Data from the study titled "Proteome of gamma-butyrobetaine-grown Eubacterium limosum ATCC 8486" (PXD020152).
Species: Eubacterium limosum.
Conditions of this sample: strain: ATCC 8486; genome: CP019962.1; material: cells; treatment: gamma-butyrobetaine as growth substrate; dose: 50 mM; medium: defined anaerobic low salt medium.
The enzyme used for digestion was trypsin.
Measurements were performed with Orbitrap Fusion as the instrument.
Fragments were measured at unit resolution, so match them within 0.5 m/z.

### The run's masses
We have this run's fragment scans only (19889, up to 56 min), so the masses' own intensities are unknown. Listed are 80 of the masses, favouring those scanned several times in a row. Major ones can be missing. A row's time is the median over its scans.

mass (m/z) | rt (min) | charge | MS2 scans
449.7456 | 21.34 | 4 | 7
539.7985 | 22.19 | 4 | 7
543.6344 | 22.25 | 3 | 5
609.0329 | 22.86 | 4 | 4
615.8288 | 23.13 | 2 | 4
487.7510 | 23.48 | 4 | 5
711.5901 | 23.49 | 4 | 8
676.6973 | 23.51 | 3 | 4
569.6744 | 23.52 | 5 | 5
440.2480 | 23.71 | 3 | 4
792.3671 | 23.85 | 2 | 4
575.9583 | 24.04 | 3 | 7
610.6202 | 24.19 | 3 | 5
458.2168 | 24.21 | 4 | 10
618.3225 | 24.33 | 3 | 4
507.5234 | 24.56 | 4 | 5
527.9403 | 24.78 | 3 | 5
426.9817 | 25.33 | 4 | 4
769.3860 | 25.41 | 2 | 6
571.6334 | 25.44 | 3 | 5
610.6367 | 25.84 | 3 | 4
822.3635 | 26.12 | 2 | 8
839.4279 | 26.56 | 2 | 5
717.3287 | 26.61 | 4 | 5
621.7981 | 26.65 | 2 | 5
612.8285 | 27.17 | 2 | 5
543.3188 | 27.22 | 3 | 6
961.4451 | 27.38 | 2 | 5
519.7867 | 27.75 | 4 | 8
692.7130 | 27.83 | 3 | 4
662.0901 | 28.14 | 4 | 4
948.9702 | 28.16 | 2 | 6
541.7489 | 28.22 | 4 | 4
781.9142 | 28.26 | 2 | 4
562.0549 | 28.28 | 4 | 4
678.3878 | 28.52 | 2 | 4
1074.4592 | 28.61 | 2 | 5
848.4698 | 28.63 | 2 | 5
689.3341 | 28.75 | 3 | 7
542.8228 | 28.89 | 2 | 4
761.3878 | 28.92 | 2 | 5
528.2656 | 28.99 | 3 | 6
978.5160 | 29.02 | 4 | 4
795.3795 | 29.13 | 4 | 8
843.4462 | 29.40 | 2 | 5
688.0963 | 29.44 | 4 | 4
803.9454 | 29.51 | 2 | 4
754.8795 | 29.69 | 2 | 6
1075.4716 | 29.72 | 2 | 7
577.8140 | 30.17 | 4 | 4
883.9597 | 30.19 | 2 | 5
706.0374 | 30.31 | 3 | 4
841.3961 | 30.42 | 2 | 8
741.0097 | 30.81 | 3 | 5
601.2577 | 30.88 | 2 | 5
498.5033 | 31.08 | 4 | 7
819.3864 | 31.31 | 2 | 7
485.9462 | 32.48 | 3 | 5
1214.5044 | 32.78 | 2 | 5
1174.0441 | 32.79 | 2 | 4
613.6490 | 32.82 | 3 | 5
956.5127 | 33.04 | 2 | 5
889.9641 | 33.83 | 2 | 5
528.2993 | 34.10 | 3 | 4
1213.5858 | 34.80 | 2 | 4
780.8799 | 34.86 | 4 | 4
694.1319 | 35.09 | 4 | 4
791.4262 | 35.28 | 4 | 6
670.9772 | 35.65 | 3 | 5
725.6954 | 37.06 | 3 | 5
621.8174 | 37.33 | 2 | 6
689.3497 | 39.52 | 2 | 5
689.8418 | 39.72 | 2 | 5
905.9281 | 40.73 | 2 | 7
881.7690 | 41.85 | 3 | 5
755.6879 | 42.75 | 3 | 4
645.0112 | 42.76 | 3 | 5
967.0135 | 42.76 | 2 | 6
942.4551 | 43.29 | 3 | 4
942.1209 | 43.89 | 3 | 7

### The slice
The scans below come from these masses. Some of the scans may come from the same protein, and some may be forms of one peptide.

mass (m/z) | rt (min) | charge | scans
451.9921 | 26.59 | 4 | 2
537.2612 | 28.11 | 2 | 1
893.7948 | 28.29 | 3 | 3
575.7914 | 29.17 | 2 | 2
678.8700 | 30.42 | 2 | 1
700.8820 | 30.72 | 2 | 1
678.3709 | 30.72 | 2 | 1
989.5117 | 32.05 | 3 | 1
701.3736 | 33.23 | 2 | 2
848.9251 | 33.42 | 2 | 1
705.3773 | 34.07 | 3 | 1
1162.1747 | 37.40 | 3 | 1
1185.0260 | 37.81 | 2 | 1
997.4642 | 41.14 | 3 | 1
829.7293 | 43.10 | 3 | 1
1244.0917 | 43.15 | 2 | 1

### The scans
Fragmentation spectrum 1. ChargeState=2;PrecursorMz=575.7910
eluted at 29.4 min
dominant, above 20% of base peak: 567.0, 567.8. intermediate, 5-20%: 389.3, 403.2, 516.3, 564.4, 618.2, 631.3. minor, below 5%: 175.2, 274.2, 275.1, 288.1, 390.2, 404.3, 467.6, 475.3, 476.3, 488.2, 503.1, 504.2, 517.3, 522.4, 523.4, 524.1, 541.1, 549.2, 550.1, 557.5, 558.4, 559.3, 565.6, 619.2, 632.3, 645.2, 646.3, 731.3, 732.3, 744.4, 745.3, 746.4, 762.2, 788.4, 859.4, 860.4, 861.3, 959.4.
Best match: QYDLDIEVR (confident, 99%)
Source protein: Lipoprotein (B2M23_14800, A0AAC9QVY1)
Identified fragments: 389.3 b3-H2O; 403.2 y3; 404.3 y3 isotope; 503.1 b4-NH3; 516.3 y4; 517.3 y4 isotope; 567.0 p-H2O++; 618.2 b5-NH3; 619.2 b5-NH3 isotope; 631.3 y5; 632.3 y5 isotope; 731.3 b6-NH3; 732.3 b6-NH3 isotope; 744.4 y6; 745.3 y6 isotope; 860.4 b7-NH3; 861.3 b7-NH3 isotope

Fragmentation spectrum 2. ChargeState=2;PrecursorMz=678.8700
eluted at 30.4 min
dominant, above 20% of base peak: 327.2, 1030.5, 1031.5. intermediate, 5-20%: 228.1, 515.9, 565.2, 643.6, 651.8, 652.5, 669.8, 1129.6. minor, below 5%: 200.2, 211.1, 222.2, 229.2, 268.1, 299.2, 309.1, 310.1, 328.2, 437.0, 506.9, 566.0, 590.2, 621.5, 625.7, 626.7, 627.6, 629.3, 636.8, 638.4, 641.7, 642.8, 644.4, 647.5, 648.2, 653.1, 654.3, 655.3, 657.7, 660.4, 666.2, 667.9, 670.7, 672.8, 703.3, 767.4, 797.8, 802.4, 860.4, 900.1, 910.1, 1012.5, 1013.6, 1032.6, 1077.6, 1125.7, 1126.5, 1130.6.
Best match: NLVPMVIEQTGR (confident, 99%)
Source protein: ATP-dependent Clp protease proteolytic subunit (clpP, A0AAC9QTI1)
Identified fragments: 228.1 b2; 299.2 a3; 309.1 b3-H2O; 310.1 b3-NH3; 327.2 b3; 515.9 y9++; 565.2 y10++; 590.2 y5; 654.3 b6; 655.3 b6 isotope; 669.8 p-H2O++; 703.3 y6; 767.4 b7; 1012.5 y9-H2O; 1030.5 y9; 1031.5 y9 isotope; 1129.6 y10; 1130.6 y10 isotope

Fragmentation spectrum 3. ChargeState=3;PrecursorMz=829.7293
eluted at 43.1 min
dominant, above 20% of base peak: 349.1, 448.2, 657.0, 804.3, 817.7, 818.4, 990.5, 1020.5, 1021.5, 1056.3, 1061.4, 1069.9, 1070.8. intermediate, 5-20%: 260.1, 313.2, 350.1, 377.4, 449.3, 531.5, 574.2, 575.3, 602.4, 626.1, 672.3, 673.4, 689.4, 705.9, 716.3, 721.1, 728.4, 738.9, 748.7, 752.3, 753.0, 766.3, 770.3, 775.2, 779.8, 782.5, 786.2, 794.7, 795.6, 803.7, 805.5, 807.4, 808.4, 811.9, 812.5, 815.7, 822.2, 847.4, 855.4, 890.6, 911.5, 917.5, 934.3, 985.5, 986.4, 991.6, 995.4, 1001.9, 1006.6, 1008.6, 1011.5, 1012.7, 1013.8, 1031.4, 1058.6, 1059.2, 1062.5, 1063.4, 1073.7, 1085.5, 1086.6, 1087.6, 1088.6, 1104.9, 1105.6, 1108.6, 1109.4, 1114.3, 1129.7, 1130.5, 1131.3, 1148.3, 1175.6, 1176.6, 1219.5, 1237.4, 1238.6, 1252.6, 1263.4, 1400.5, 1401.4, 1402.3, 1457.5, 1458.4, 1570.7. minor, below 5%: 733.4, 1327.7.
Best match: DNFMSAEEALEYGLIDQIVSSR (confident, 99%)
Source protein: ATP-dependent Clp protease proteolytic subunit (clpP, A0AAC9QTI1)
Identified fragments: 349.1 y3; 350.1 y3 isotope; 448.2 y4; 449.3 y4 isotope; 626.1 y11++; 672.3 y6-NH3; 689.4 y6; 782.5 y14++; 786.2 b14++ or y7-H2O; 804.3 y7; 805.5 y7 isotope; 847.4 y15++; 911.5 y16++; 917.5 y8; 990.5 y18++; 995.4 b9; 1011.5 b18-H2O++; 1020.5 b18++; 1056.3 y19++; 1069.9 b19++; 1129.7 y20++; 1219.5 b11-H2O; 1237.4 b11; 1238.6 b11 isotope; 1400.5 b12; 1401.4 b12 isotope; 1457.5 b13; 1458.4 b13 isotope; 1570.7 b14

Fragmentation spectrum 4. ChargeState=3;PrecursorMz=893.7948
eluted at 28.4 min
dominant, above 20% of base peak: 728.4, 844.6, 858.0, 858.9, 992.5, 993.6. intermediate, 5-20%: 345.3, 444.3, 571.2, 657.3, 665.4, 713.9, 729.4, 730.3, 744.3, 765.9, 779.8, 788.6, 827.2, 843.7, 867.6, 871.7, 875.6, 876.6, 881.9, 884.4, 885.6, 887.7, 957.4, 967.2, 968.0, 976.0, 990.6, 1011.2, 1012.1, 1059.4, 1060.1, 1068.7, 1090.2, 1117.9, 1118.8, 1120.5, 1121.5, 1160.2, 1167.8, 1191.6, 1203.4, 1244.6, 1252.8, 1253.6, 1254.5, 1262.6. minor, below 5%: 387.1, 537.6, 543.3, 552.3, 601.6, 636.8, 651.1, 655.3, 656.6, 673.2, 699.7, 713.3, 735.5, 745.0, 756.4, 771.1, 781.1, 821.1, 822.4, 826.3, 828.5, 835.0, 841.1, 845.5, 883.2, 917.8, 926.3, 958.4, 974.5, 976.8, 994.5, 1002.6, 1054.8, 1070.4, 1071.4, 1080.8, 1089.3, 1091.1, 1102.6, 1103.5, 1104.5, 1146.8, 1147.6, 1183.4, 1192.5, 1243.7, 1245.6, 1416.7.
Best match: no confident match

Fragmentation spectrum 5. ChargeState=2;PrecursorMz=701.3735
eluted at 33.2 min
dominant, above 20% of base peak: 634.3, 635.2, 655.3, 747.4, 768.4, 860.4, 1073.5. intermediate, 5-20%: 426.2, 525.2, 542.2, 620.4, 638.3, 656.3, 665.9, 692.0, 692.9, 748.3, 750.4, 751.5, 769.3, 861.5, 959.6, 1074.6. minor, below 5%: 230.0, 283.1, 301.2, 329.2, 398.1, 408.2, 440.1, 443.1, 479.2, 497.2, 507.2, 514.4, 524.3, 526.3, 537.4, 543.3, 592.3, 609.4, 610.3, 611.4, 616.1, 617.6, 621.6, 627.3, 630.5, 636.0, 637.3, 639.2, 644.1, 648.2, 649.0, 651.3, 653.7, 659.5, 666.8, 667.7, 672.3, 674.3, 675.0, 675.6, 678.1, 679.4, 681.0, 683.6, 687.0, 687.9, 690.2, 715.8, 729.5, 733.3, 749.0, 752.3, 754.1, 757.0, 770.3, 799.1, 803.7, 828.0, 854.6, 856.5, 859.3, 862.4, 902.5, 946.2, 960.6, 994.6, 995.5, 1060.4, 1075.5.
Best match: N(deam)GGVNVIIPENFK (fairly confident, 95%)
Source protein: Lipoprotein (B2M23_14800, A0AAC9QVY1)
Identified fragments: 301.2 a4; 329.2 b4; 408.2 y3; 426.2 b5-NH3; 524.3 b6-H2O; 525.2 b6-NH3; 526.3 b6-NH3 isotope; 542.2 b6; 543.3 b6 isotope; 627.3 a7; 634.3 y5; 635.2 y5 isotope; 637.3 b7-H2O; 638.3 b7-NH3; 639.2 b7-NH3 isotope; 655.3 b7; 656.3 b7 isotope; 747.4 y6; 748.3 y6 isotope; 750.4 b8-H2O; 751.5 b8-NH3; 752.3 b8-NH3 isotope; 768.4 b8; 769.3 b8 isotope; 860.4 y7; 861.5 y7 isotope; 959.6 y8; 960.6 y8 isotope; 1073.5 y9; 1074.6 y9 isotope

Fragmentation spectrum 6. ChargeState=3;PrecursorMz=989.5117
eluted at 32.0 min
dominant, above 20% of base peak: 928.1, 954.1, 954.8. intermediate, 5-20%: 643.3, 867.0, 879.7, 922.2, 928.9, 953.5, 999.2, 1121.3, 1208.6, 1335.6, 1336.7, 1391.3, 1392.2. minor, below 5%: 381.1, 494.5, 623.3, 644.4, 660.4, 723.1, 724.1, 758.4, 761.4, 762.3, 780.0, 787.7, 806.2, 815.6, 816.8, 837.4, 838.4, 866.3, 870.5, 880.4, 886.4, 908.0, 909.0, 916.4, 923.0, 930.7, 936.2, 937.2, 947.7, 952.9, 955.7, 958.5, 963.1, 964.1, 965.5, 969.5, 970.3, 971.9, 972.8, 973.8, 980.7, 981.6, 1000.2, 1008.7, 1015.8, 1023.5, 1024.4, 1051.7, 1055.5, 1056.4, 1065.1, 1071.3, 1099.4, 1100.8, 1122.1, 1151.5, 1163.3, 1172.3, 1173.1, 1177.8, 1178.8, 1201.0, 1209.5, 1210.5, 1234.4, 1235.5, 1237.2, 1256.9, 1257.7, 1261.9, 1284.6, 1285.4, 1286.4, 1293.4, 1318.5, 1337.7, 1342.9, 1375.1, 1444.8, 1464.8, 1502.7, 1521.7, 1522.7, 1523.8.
Best match: ALPNSEIMIHQPLGGAQGQSVDVEIYAK selected as M+1 (confident, 99%)
Source protein: ATP-dependent Clp protease proteolytic subunit (clpP, A0AAC9QTI1)
Identified fragments: 623.3 y5; 815.6 b16++; 837.4 y7; 838.4 b8-H2O; 879.7 b17++; 928.1 y26+++; 930.7 y18++; 969.5 b9; 970.3 b9 isotope; 999.2 y19++; 1015.8 b20++; 1023.5 y9; 1024.4 y9 isotope; 1065.1 b21++; 1121.3 y21++; 1177.8 y22++; 1208.6 y11; 1209.5 y11 isotope; 1234.4 b11; 1235.5 b11 isotope; 1293.4 b25++; 1342.9 y25++; 1391.3 y26++; 1444.8 b13; 1521.7 y15; 1522.7 y15 isotope

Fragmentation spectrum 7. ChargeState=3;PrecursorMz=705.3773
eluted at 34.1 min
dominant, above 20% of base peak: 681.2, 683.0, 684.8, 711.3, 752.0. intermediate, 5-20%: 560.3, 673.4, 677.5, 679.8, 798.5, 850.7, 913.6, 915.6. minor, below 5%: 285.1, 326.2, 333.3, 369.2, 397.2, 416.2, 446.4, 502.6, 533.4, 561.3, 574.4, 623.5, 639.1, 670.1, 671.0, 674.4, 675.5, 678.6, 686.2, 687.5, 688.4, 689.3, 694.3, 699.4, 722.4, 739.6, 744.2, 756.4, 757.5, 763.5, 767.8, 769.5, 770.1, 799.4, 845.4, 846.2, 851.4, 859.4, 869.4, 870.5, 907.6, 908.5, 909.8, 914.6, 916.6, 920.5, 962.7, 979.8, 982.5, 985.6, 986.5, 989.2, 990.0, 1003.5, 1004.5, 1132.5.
Best match: HFSDIVGIIEGSGLDEAVKK (confident, 99%)
Source protein: Pyridinium-3,5-bisthiocarboxylic acid mononucleotide nickel insertion protein (larC, A0ABT5USZ5)
Identified fragments: 671.0 y13-H2O++; 679.8 y13++; 756.4 b7; 757.5 b7 isotope; 869.4 b8; 870.5 b8 isotope; 915.6 y18++; 989.2 y19++; 1003.5 y10; 1004.5 y10 isotope

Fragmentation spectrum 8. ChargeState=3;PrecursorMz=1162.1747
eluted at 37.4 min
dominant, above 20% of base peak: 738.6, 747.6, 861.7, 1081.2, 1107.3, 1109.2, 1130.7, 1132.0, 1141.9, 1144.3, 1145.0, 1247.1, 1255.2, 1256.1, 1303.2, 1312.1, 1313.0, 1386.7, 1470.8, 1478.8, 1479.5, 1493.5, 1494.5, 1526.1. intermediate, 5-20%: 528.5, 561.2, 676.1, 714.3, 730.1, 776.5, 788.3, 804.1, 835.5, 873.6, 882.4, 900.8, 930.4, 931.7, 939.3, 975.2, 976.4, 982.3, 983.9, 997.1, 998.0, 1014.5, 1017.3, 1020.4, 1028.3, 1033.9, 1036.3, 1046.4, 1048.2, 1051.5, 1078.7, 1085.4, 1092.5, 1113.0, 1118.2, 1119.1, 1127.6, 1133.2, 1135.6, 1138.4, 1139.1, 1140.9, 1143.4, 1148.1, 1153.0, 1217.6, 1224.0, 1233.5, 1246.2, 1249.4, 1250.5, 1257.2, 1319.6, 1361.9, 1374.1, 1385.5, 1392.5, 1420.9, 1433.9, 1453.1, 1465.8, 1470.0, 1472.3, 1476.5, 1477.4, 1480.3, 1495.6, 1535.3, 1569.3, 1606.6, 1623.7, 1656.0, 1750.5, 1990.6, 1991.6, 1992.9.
Best match: unidentified

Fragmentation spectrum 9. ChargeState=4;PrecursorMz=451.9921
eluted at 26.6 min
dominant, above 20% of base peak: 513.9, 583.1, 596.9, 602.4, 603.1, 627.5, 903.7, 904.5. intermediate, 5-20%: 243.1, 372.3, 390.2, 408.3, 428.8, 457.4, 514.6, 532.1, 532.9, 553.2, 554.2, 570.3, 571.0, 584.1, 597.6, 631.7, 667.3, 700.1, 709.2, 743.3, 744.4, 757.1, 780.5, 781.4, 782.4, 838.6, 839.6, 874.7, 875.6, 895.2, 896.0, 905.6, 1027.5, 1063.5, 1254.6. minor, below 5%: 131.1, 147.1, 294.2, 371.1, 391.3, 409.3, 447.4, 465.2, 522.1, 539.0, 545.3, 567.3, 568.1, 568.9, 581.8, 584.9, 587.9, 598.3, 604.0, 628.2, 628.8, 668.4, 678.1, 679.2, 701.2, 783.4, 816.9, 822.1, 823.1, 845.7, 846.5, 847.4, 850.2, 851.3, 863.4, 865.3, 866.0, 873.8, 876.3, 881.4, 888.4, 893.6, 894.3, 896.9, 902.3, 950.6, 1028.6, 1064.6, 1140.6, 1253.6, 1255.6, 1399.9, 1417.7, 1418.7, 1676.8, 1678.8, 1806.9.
Best match: unassigned

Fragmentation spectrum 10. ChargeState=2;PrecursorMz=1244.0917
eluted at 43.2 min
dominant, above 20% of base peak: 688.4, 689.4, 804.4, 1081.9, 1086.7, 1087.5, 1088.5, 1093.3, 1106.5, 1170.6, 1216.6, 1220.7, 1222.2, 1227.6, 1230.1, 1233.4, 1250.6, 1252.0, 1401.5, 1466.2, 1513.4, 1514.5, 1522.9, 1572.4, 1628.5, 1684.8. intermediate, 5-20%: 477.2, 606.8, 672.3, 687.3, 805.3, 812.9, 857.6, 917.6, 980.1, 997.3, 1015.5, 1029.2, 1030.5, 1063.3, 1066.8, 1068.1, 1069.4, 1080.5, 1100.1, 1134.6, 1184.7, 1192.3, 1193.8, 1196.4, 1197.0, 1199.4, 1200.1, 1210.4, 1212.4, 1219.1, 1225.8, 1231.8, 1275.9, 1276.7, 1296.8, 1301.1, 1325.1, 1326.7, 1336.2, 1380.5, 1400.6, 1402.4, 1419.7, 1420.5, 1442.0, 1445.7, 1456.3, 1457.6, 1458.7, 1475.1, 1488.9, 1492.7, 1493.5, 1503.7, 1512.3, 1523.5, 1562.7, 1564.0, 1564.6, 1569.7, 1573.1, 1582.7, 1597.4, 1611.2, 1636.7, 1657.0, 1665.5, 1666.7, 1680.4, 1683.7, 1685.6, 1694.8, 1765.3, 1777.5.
The same neutral mass as scan 3, at another charge and at about the same time. The peaks in common include that scan's b12, b13, y7 and y8.
Best match: DNFMSAEEALEYGLIDQIVSSR (fairly confident, 90%)
Source protein: ATP-dependent Clp protease proteolytic subunit (clpP, A0AAC9QTI1)
Identified fragments: 672.3 y6-NH3; 804.4 y7; 805.3 y7 isotope; 917.6 y8; 1030.5 y9; 1080.5 a10; 1250.6 y11; 1400.6 b12; 1457.6 b13; 1492.7 y13; 1493.5 y13 isotope; 1564.0 y14; 1665.5 b15-H2O; 1683.7 b15; 1684.8 b15 isotope

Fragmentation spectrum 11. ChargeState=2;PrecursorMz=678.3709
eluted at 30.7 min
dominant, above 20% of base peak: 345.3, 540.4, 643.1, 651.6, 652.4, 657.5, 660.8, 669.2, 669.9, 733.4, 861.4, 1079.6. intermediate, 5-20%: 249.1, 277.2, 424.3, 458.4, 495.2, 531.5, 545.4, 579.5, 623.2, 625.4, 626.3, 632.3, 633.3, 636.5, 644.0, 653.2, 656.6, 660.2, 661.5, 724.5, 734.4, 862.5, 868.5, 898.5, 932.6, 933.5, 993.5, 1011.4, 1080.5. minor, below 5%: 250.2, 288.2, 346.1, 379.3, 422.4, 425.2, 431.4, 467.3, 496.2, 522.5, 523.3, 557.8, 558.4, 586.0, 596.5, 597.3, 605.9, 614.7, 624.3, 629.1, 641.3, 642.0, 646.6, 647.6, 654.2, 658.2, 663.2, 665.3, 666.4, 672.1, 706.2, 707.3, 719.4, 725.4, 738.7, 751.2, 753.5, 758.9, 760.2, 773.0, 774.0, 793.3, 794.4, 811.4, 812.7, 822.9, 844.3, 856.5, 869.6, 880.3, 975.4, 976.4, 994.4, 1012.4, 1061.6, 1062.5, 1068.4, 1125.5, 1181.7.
Best match: YIFAQTSSIGLR (confident, 99%)
Source protein: Pyridinium-3,5-bisthiocarboxylic acid mononucleotide nickel insertion protein (larC, A0ABT5USZ5)
Identified fragments: 249.1 a2; 277.2 b2; 288.2 y2; 345.3 y3; 424.3 b3; 425.2 b3 isotope; 458.4 y4; 495.2 b4; 496.2 b4 isotope; 531.5 y10-H2O++; 540.4 y10++; 545.4 y5; 623.2 b5; 624.3 b5 isotope; 632.3 y6; 633.3 y6 isotope; 669.2 p-H2O++; 707.3 b6-NH3; 724.5 b6; 725.4 b6 isotope; 733.4 y7; 734.4 y7 isotope; 793.3 b7-H2O; 811.4 b7; 861.4 y8; 862.5 y8 isotope; 898.5 b8; 932.6 y9; 933.5 y9 isotope; 993.5 b9-H2O; 994.4 b9-H2O isotope; 1011.4 b9; 1012.4 b9 isotope; 1061.6 y10-H2O; 1062.5 y10-NH3; 1079.6 y10; 1080.5 y10 isotope; 1181.7 b11

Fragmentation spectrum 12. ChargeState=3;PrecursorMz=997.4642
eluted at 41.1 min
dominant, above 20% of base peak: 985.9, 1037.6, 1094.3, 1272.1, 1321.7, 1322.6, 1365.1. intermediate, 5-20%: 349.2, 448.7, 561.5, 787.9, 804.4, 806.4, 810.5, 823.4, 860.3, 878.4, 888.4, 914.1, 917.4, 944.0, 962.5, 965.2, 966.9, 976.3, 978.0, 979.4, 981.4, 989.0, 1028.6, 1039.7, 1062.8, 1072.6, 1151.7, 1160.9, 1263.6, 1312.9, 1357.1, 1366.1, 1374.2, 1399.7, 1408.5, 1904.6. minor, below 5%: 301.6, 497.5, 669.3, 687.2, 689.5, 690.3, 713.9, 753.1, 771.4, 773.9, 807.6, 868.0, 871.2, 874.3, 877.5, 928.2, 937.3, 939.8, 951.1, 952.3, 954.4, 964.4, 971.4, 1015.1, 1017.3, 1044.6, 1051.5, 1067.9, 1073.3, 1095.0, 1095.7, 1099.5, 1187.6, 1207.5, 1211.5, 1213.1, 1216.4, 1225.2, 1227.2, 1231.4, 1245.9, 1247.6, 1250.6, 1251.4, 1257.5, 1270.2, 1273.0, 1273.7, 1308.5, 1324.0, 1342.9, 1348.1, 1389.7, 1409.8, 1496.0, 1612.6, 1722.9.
Relative to scan 10, this peptide measures about 503.20 Da heavier. The peaks in common include scan 10's y7, y8 and y11.
Best match: DTDRDNFM(ox)SAEEALEYGLIDQIVSSR (confident, 99%)
Source protein: ATP-dependent Clp protease proteolytic subunit (clpP, A0AAC9QTI1)
Identified fragments: 349.2 y3; 561.5 y5; 689.5 y6; 804.4 y7; 806.4 b14++; 917.4 y8; 981.4 b17++ or y18-H2O++; 1037.6 b18++; 1094.3 b19++; 1151.7 b20++; 1250.6 y11; 1251.4 y11 isotope; 1272.1 b22++; 1312.9 b23-H2O++; 1321.7 b23++; 1365.1 b24++; 1399.7 b25-H2O++; 1408.5 b25++

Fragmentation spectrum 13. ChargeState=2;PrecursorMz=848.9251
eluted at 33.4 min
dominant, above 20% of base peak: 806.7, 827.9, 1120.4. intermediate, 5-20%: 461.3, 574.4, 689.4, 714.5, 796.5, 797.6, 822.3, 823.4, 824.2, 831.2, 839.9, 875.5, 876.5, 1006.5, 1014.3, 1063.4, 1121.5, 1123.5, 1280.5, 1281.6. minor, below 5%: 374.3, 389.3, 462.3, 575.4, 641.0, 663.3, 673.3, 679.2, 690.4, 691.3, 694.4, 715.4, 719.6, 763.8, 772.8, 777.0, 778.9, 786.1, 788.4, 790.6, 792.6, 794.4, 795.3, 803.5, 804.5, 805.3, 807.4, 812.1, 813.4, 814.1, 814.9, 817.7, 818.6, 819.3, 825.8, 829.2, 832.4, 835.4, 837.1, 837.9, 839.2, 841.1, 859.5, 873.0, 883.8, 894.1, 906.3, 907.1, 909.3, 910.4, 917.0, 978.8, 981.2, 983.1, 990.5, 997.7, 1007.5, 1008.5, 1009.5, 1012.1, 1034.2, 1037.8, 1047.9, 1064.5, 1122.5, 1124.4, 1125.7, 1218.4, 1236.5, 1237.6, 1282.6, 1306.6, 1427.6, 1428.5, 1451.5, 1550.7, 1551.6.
Best match: IGVFC(cam)GGMSVDLSQVK (confident, 99%)
Source protein: Lipoprotein (B2M23_14800, A0AAC9QVY1)
Identified fragments: 374.3 y3; 389.3 a4; 461.3 y4; 462.3 y4 isotope; 574.4 y5; 575.4 y5 isotope; 689.4 y6; 690.4 y6 isotope; 691.3 b7; 714.5 y13++; 763.8 y14++; 788.4 y7; 822.3 b8; 839.9 p-H2O++; 875.5 y8; 876.5 y8 isotope; 990.5 b10-H2O; 1006.5 y9; 1007.5 y9 isotope; 1008.5 b10; 1063.4 y10; 1064.5 y10 isotope; 1120.4 y11; 1121.5 y11 isotope; 1123.5 b11; 1124.4 b11 isotope; 1236.5 b12; 1280.5 y12; 1281.6 y12 isotope; 1427.6 y13; 1428.5 y13 isotope; 1550.7 b15; 1551.6 b15 isotope

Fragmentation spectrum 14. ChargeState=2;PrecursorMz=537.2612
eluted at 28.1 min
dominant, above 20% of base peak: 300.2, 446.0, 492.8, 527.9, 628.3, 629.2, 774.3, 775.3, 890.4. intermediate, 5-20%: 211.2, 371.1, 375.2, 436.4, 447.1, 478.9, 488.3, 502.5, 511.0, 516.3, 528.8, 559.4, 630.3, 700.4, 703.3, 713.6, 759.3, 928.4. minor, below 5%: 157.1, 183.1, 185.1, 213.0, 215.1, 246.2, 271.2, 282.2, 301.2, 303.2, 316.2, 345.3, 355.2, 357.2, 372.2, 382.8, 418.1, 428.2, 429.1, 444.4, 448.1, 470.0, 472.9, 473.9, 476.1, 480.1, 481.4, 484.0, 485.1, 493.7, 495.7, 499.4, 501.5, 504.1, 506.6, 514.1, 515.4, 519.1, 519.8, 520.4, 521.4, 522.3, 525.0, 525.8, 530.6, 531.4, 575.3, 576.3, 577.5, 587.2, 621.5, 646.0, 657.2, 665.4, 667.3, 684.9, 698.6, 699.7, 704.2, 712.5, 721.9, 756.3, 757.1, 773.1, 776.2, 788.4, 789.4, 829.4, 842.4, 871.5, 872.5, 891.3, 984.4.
Best match: LTAC(cam)PC(cam)APLA (confident, 99%)
Source protein: Lipoprotein (B2M23_14800, A0AAC9QVY1)
Identified fragments: 185.1 y2-H2O; 282.2 y3-H2O; 300.2 y3; 371.1 y4; 372.2 y4 isotope; 418.1 a4; 428.2 b4-H2O; 446.0 b4; 447.1 b4 isotope; 531.4 y5; 628.3 y6; 629.2 y6 isotope; 703.3 b6; 704.2 b6 isotope; 756.3 b7-H2O; 757.1 b7-H2O isotope; 774.3 b7; 775.3 b7 isotope; 788.4 y7; 984.4 b9

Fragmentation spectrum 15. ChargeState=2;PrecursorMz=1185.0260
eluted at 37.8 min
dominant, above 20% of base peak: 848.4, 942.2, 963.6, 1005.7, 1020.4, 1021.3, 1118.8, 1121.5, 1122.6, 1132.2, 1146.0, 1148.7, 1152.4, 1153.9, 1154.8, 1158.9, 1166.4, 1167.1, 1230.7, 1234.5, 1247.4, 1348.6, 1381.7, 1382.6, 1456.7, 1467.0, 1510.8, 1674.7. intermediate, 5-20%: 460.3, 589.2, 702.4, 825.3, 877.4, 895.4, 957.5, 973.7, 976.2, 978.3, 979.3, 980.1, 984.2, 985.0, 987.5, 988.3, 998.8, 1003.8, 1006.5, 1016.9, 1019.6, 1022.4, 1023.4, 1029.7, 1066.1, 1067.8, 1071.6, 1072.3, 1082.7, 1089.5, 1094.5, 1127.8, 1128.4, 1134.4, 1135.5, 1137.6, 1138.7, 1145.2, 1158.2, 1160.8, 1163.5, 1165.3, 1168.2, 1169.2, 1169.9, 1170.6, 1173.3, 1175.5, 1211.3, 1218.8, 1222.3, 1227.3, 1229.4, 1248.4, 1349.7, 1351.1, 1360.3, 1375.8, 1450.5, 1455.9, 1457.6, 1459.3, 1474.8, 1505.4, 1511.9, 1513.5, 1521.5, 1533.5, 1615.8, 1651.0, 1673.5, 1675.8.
Best match: YTDWEYEFITGDGSDESLLK selected as M+1 (fairly confident, 90%)
Source protein: GGDEF domain-containing protein (PTZ04_17405, A0ABT5USU6)
Identified fragments: 460.3 y4; 589.2 y5; 848.4 y8; 963.6 y9; 987.5 b7; 988.3 b7 isotope; 1020.4 y10; 1121.5 y11; 1122.6 y11 isotope; 1134.4 b8; 1175.5 p-H2O++; 1229.4 b9-H2O; 1234.5 y12; 1247.4 b9; 1248.4 b9 isotope; 1348.6 b10; 1349.7 b10 isotope; 1381.7 y13; 1382.6 y13 isotope; 1510.8 y14; 1511.9 y14 isotope

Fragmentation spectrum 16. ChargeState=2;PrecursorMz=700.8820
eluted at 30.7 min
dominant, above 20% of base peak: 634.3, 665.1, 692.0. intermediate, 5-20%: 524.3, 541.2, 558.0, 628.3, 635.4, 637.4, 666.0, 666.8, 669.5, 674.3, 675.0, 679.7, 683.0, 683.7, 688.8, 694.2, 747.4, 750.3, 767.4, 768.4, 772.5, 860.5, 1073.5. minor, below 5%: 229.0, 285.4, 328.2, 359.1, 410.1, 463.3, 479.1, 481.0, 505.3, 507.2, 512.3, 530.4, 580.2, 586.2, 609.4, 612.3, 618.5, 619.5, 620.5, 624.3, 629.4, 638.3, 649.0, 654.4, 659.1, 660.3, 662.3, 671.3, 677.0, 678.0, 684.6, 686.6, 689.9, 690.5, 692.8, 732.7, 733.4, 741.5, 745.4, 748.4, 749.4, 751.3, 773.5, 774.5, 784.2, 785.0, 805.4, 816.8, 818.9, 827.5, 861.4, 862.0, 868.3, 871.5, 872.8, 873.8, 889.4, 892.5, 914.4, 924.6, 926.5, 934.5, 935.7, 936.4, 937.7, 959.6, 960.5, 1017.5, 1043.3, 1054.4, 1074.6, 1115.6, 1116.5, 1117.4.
Against scan 5, the neutral mass is about 0.98 Da lighter. Shared peaks include scan 5's y5, y6, y7 and y9.
Best match: NGGVNVIIPENFK (confident, 99%)
Source protein: Lipoprotein (B2M23_14800, A0AAC9QVY1)
Identified fragments: 328.2 b4; 524.3 b6-NH3; 541.2 b6; 634.3 y5; 635.4 y5 isotope; 637.4 b7-NH3; 654.4 b7; 692.0 p-H2O++; 747.4 y6; 748.4 y6 isotope; 750.3 b8-NH3; 751.3 b8-NH3 isotope; 767.4 b8; 768.4 b8 isotope; 860.5 y7; 861.4 y7 isotope; 1073.5 y9; 1074.6 y9 isotope

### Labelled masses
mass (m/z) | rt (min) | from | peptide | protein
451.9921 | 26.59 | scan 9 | unknown | -
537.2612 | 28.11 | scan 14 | LTAC(cam)PC(cam)APLA | Lipoprotein (A0AAC9QVY1)
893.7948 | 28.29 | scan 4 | unknown | -
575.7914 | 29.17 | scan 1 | QYDLDIEVR | Lipoprotein (A0AAC9QVY1)
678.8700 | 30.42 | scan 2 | NLVPMVIEQTGR | clpP
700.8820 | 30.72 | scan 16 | NGGVNVIIPENFK | Lipoprotein (A0AAC9QVY1)
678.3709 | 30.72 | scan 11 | YIFAQTSSIGLR | larC
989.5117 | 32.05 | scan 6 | ALPNSEIMIHQPLGGAQGQSVDVEIYAK selected as M+1 | clpP
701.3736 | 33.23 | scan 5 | N(deam)GGVNVIIPENFK | Lipoprotein (A0AAC9QVY1)
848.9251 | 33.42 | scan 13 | IGVFC(cam)GGMSVDLSQVK | Lipoprotein (A0AAC9QVY1)
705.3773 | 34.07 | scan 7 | HFSDIVGIIEGSGLDEAVKK | larC
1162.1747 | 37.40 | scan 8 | unknown | -
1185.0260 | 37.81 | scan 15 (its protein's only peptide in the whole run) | YTDWEYEFITGDGSDESLLK selected as M+1 | GGDEF domain-containing protein (A0ABT5USU6) (rests on one peptide)
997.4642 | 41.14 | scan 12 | DTDRDNFM(ox)SAEEALEYGLIDQIVSSR | clpP
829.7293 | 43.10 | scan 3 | DNFMSAEEALEYGLIDQIVSSR | clpP
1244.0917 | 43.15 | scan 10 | DNFMSAEEALEYGLIDQIVSSR | clpP

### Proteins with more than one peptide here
- Scans 1, 5, 13, 14 and 16: 4 peptides of Lipoprotein (B2M23_14800, A0AAC9QVY1). These scans cover residues 66-81, 86-107 and 164-173 of its 173 residues.
- Scans 2, 3, 6, 10 and 12: 4 peptides of ATP-dependent Clp protease proteolytic subunit (clpP, A0AAC9QTI1). These scans cover residues 4-15, 116-143 and 170-195 of its 195 residues.
- Scans 7 and 11: 2 peptides of Pyridinium-3,5-bisthiocarboxylic acid mononucleotide nickel insertion protein (larC, A0ABT5USZ5). These scans cover residues 73-92 and 308-319 of its 384 residues.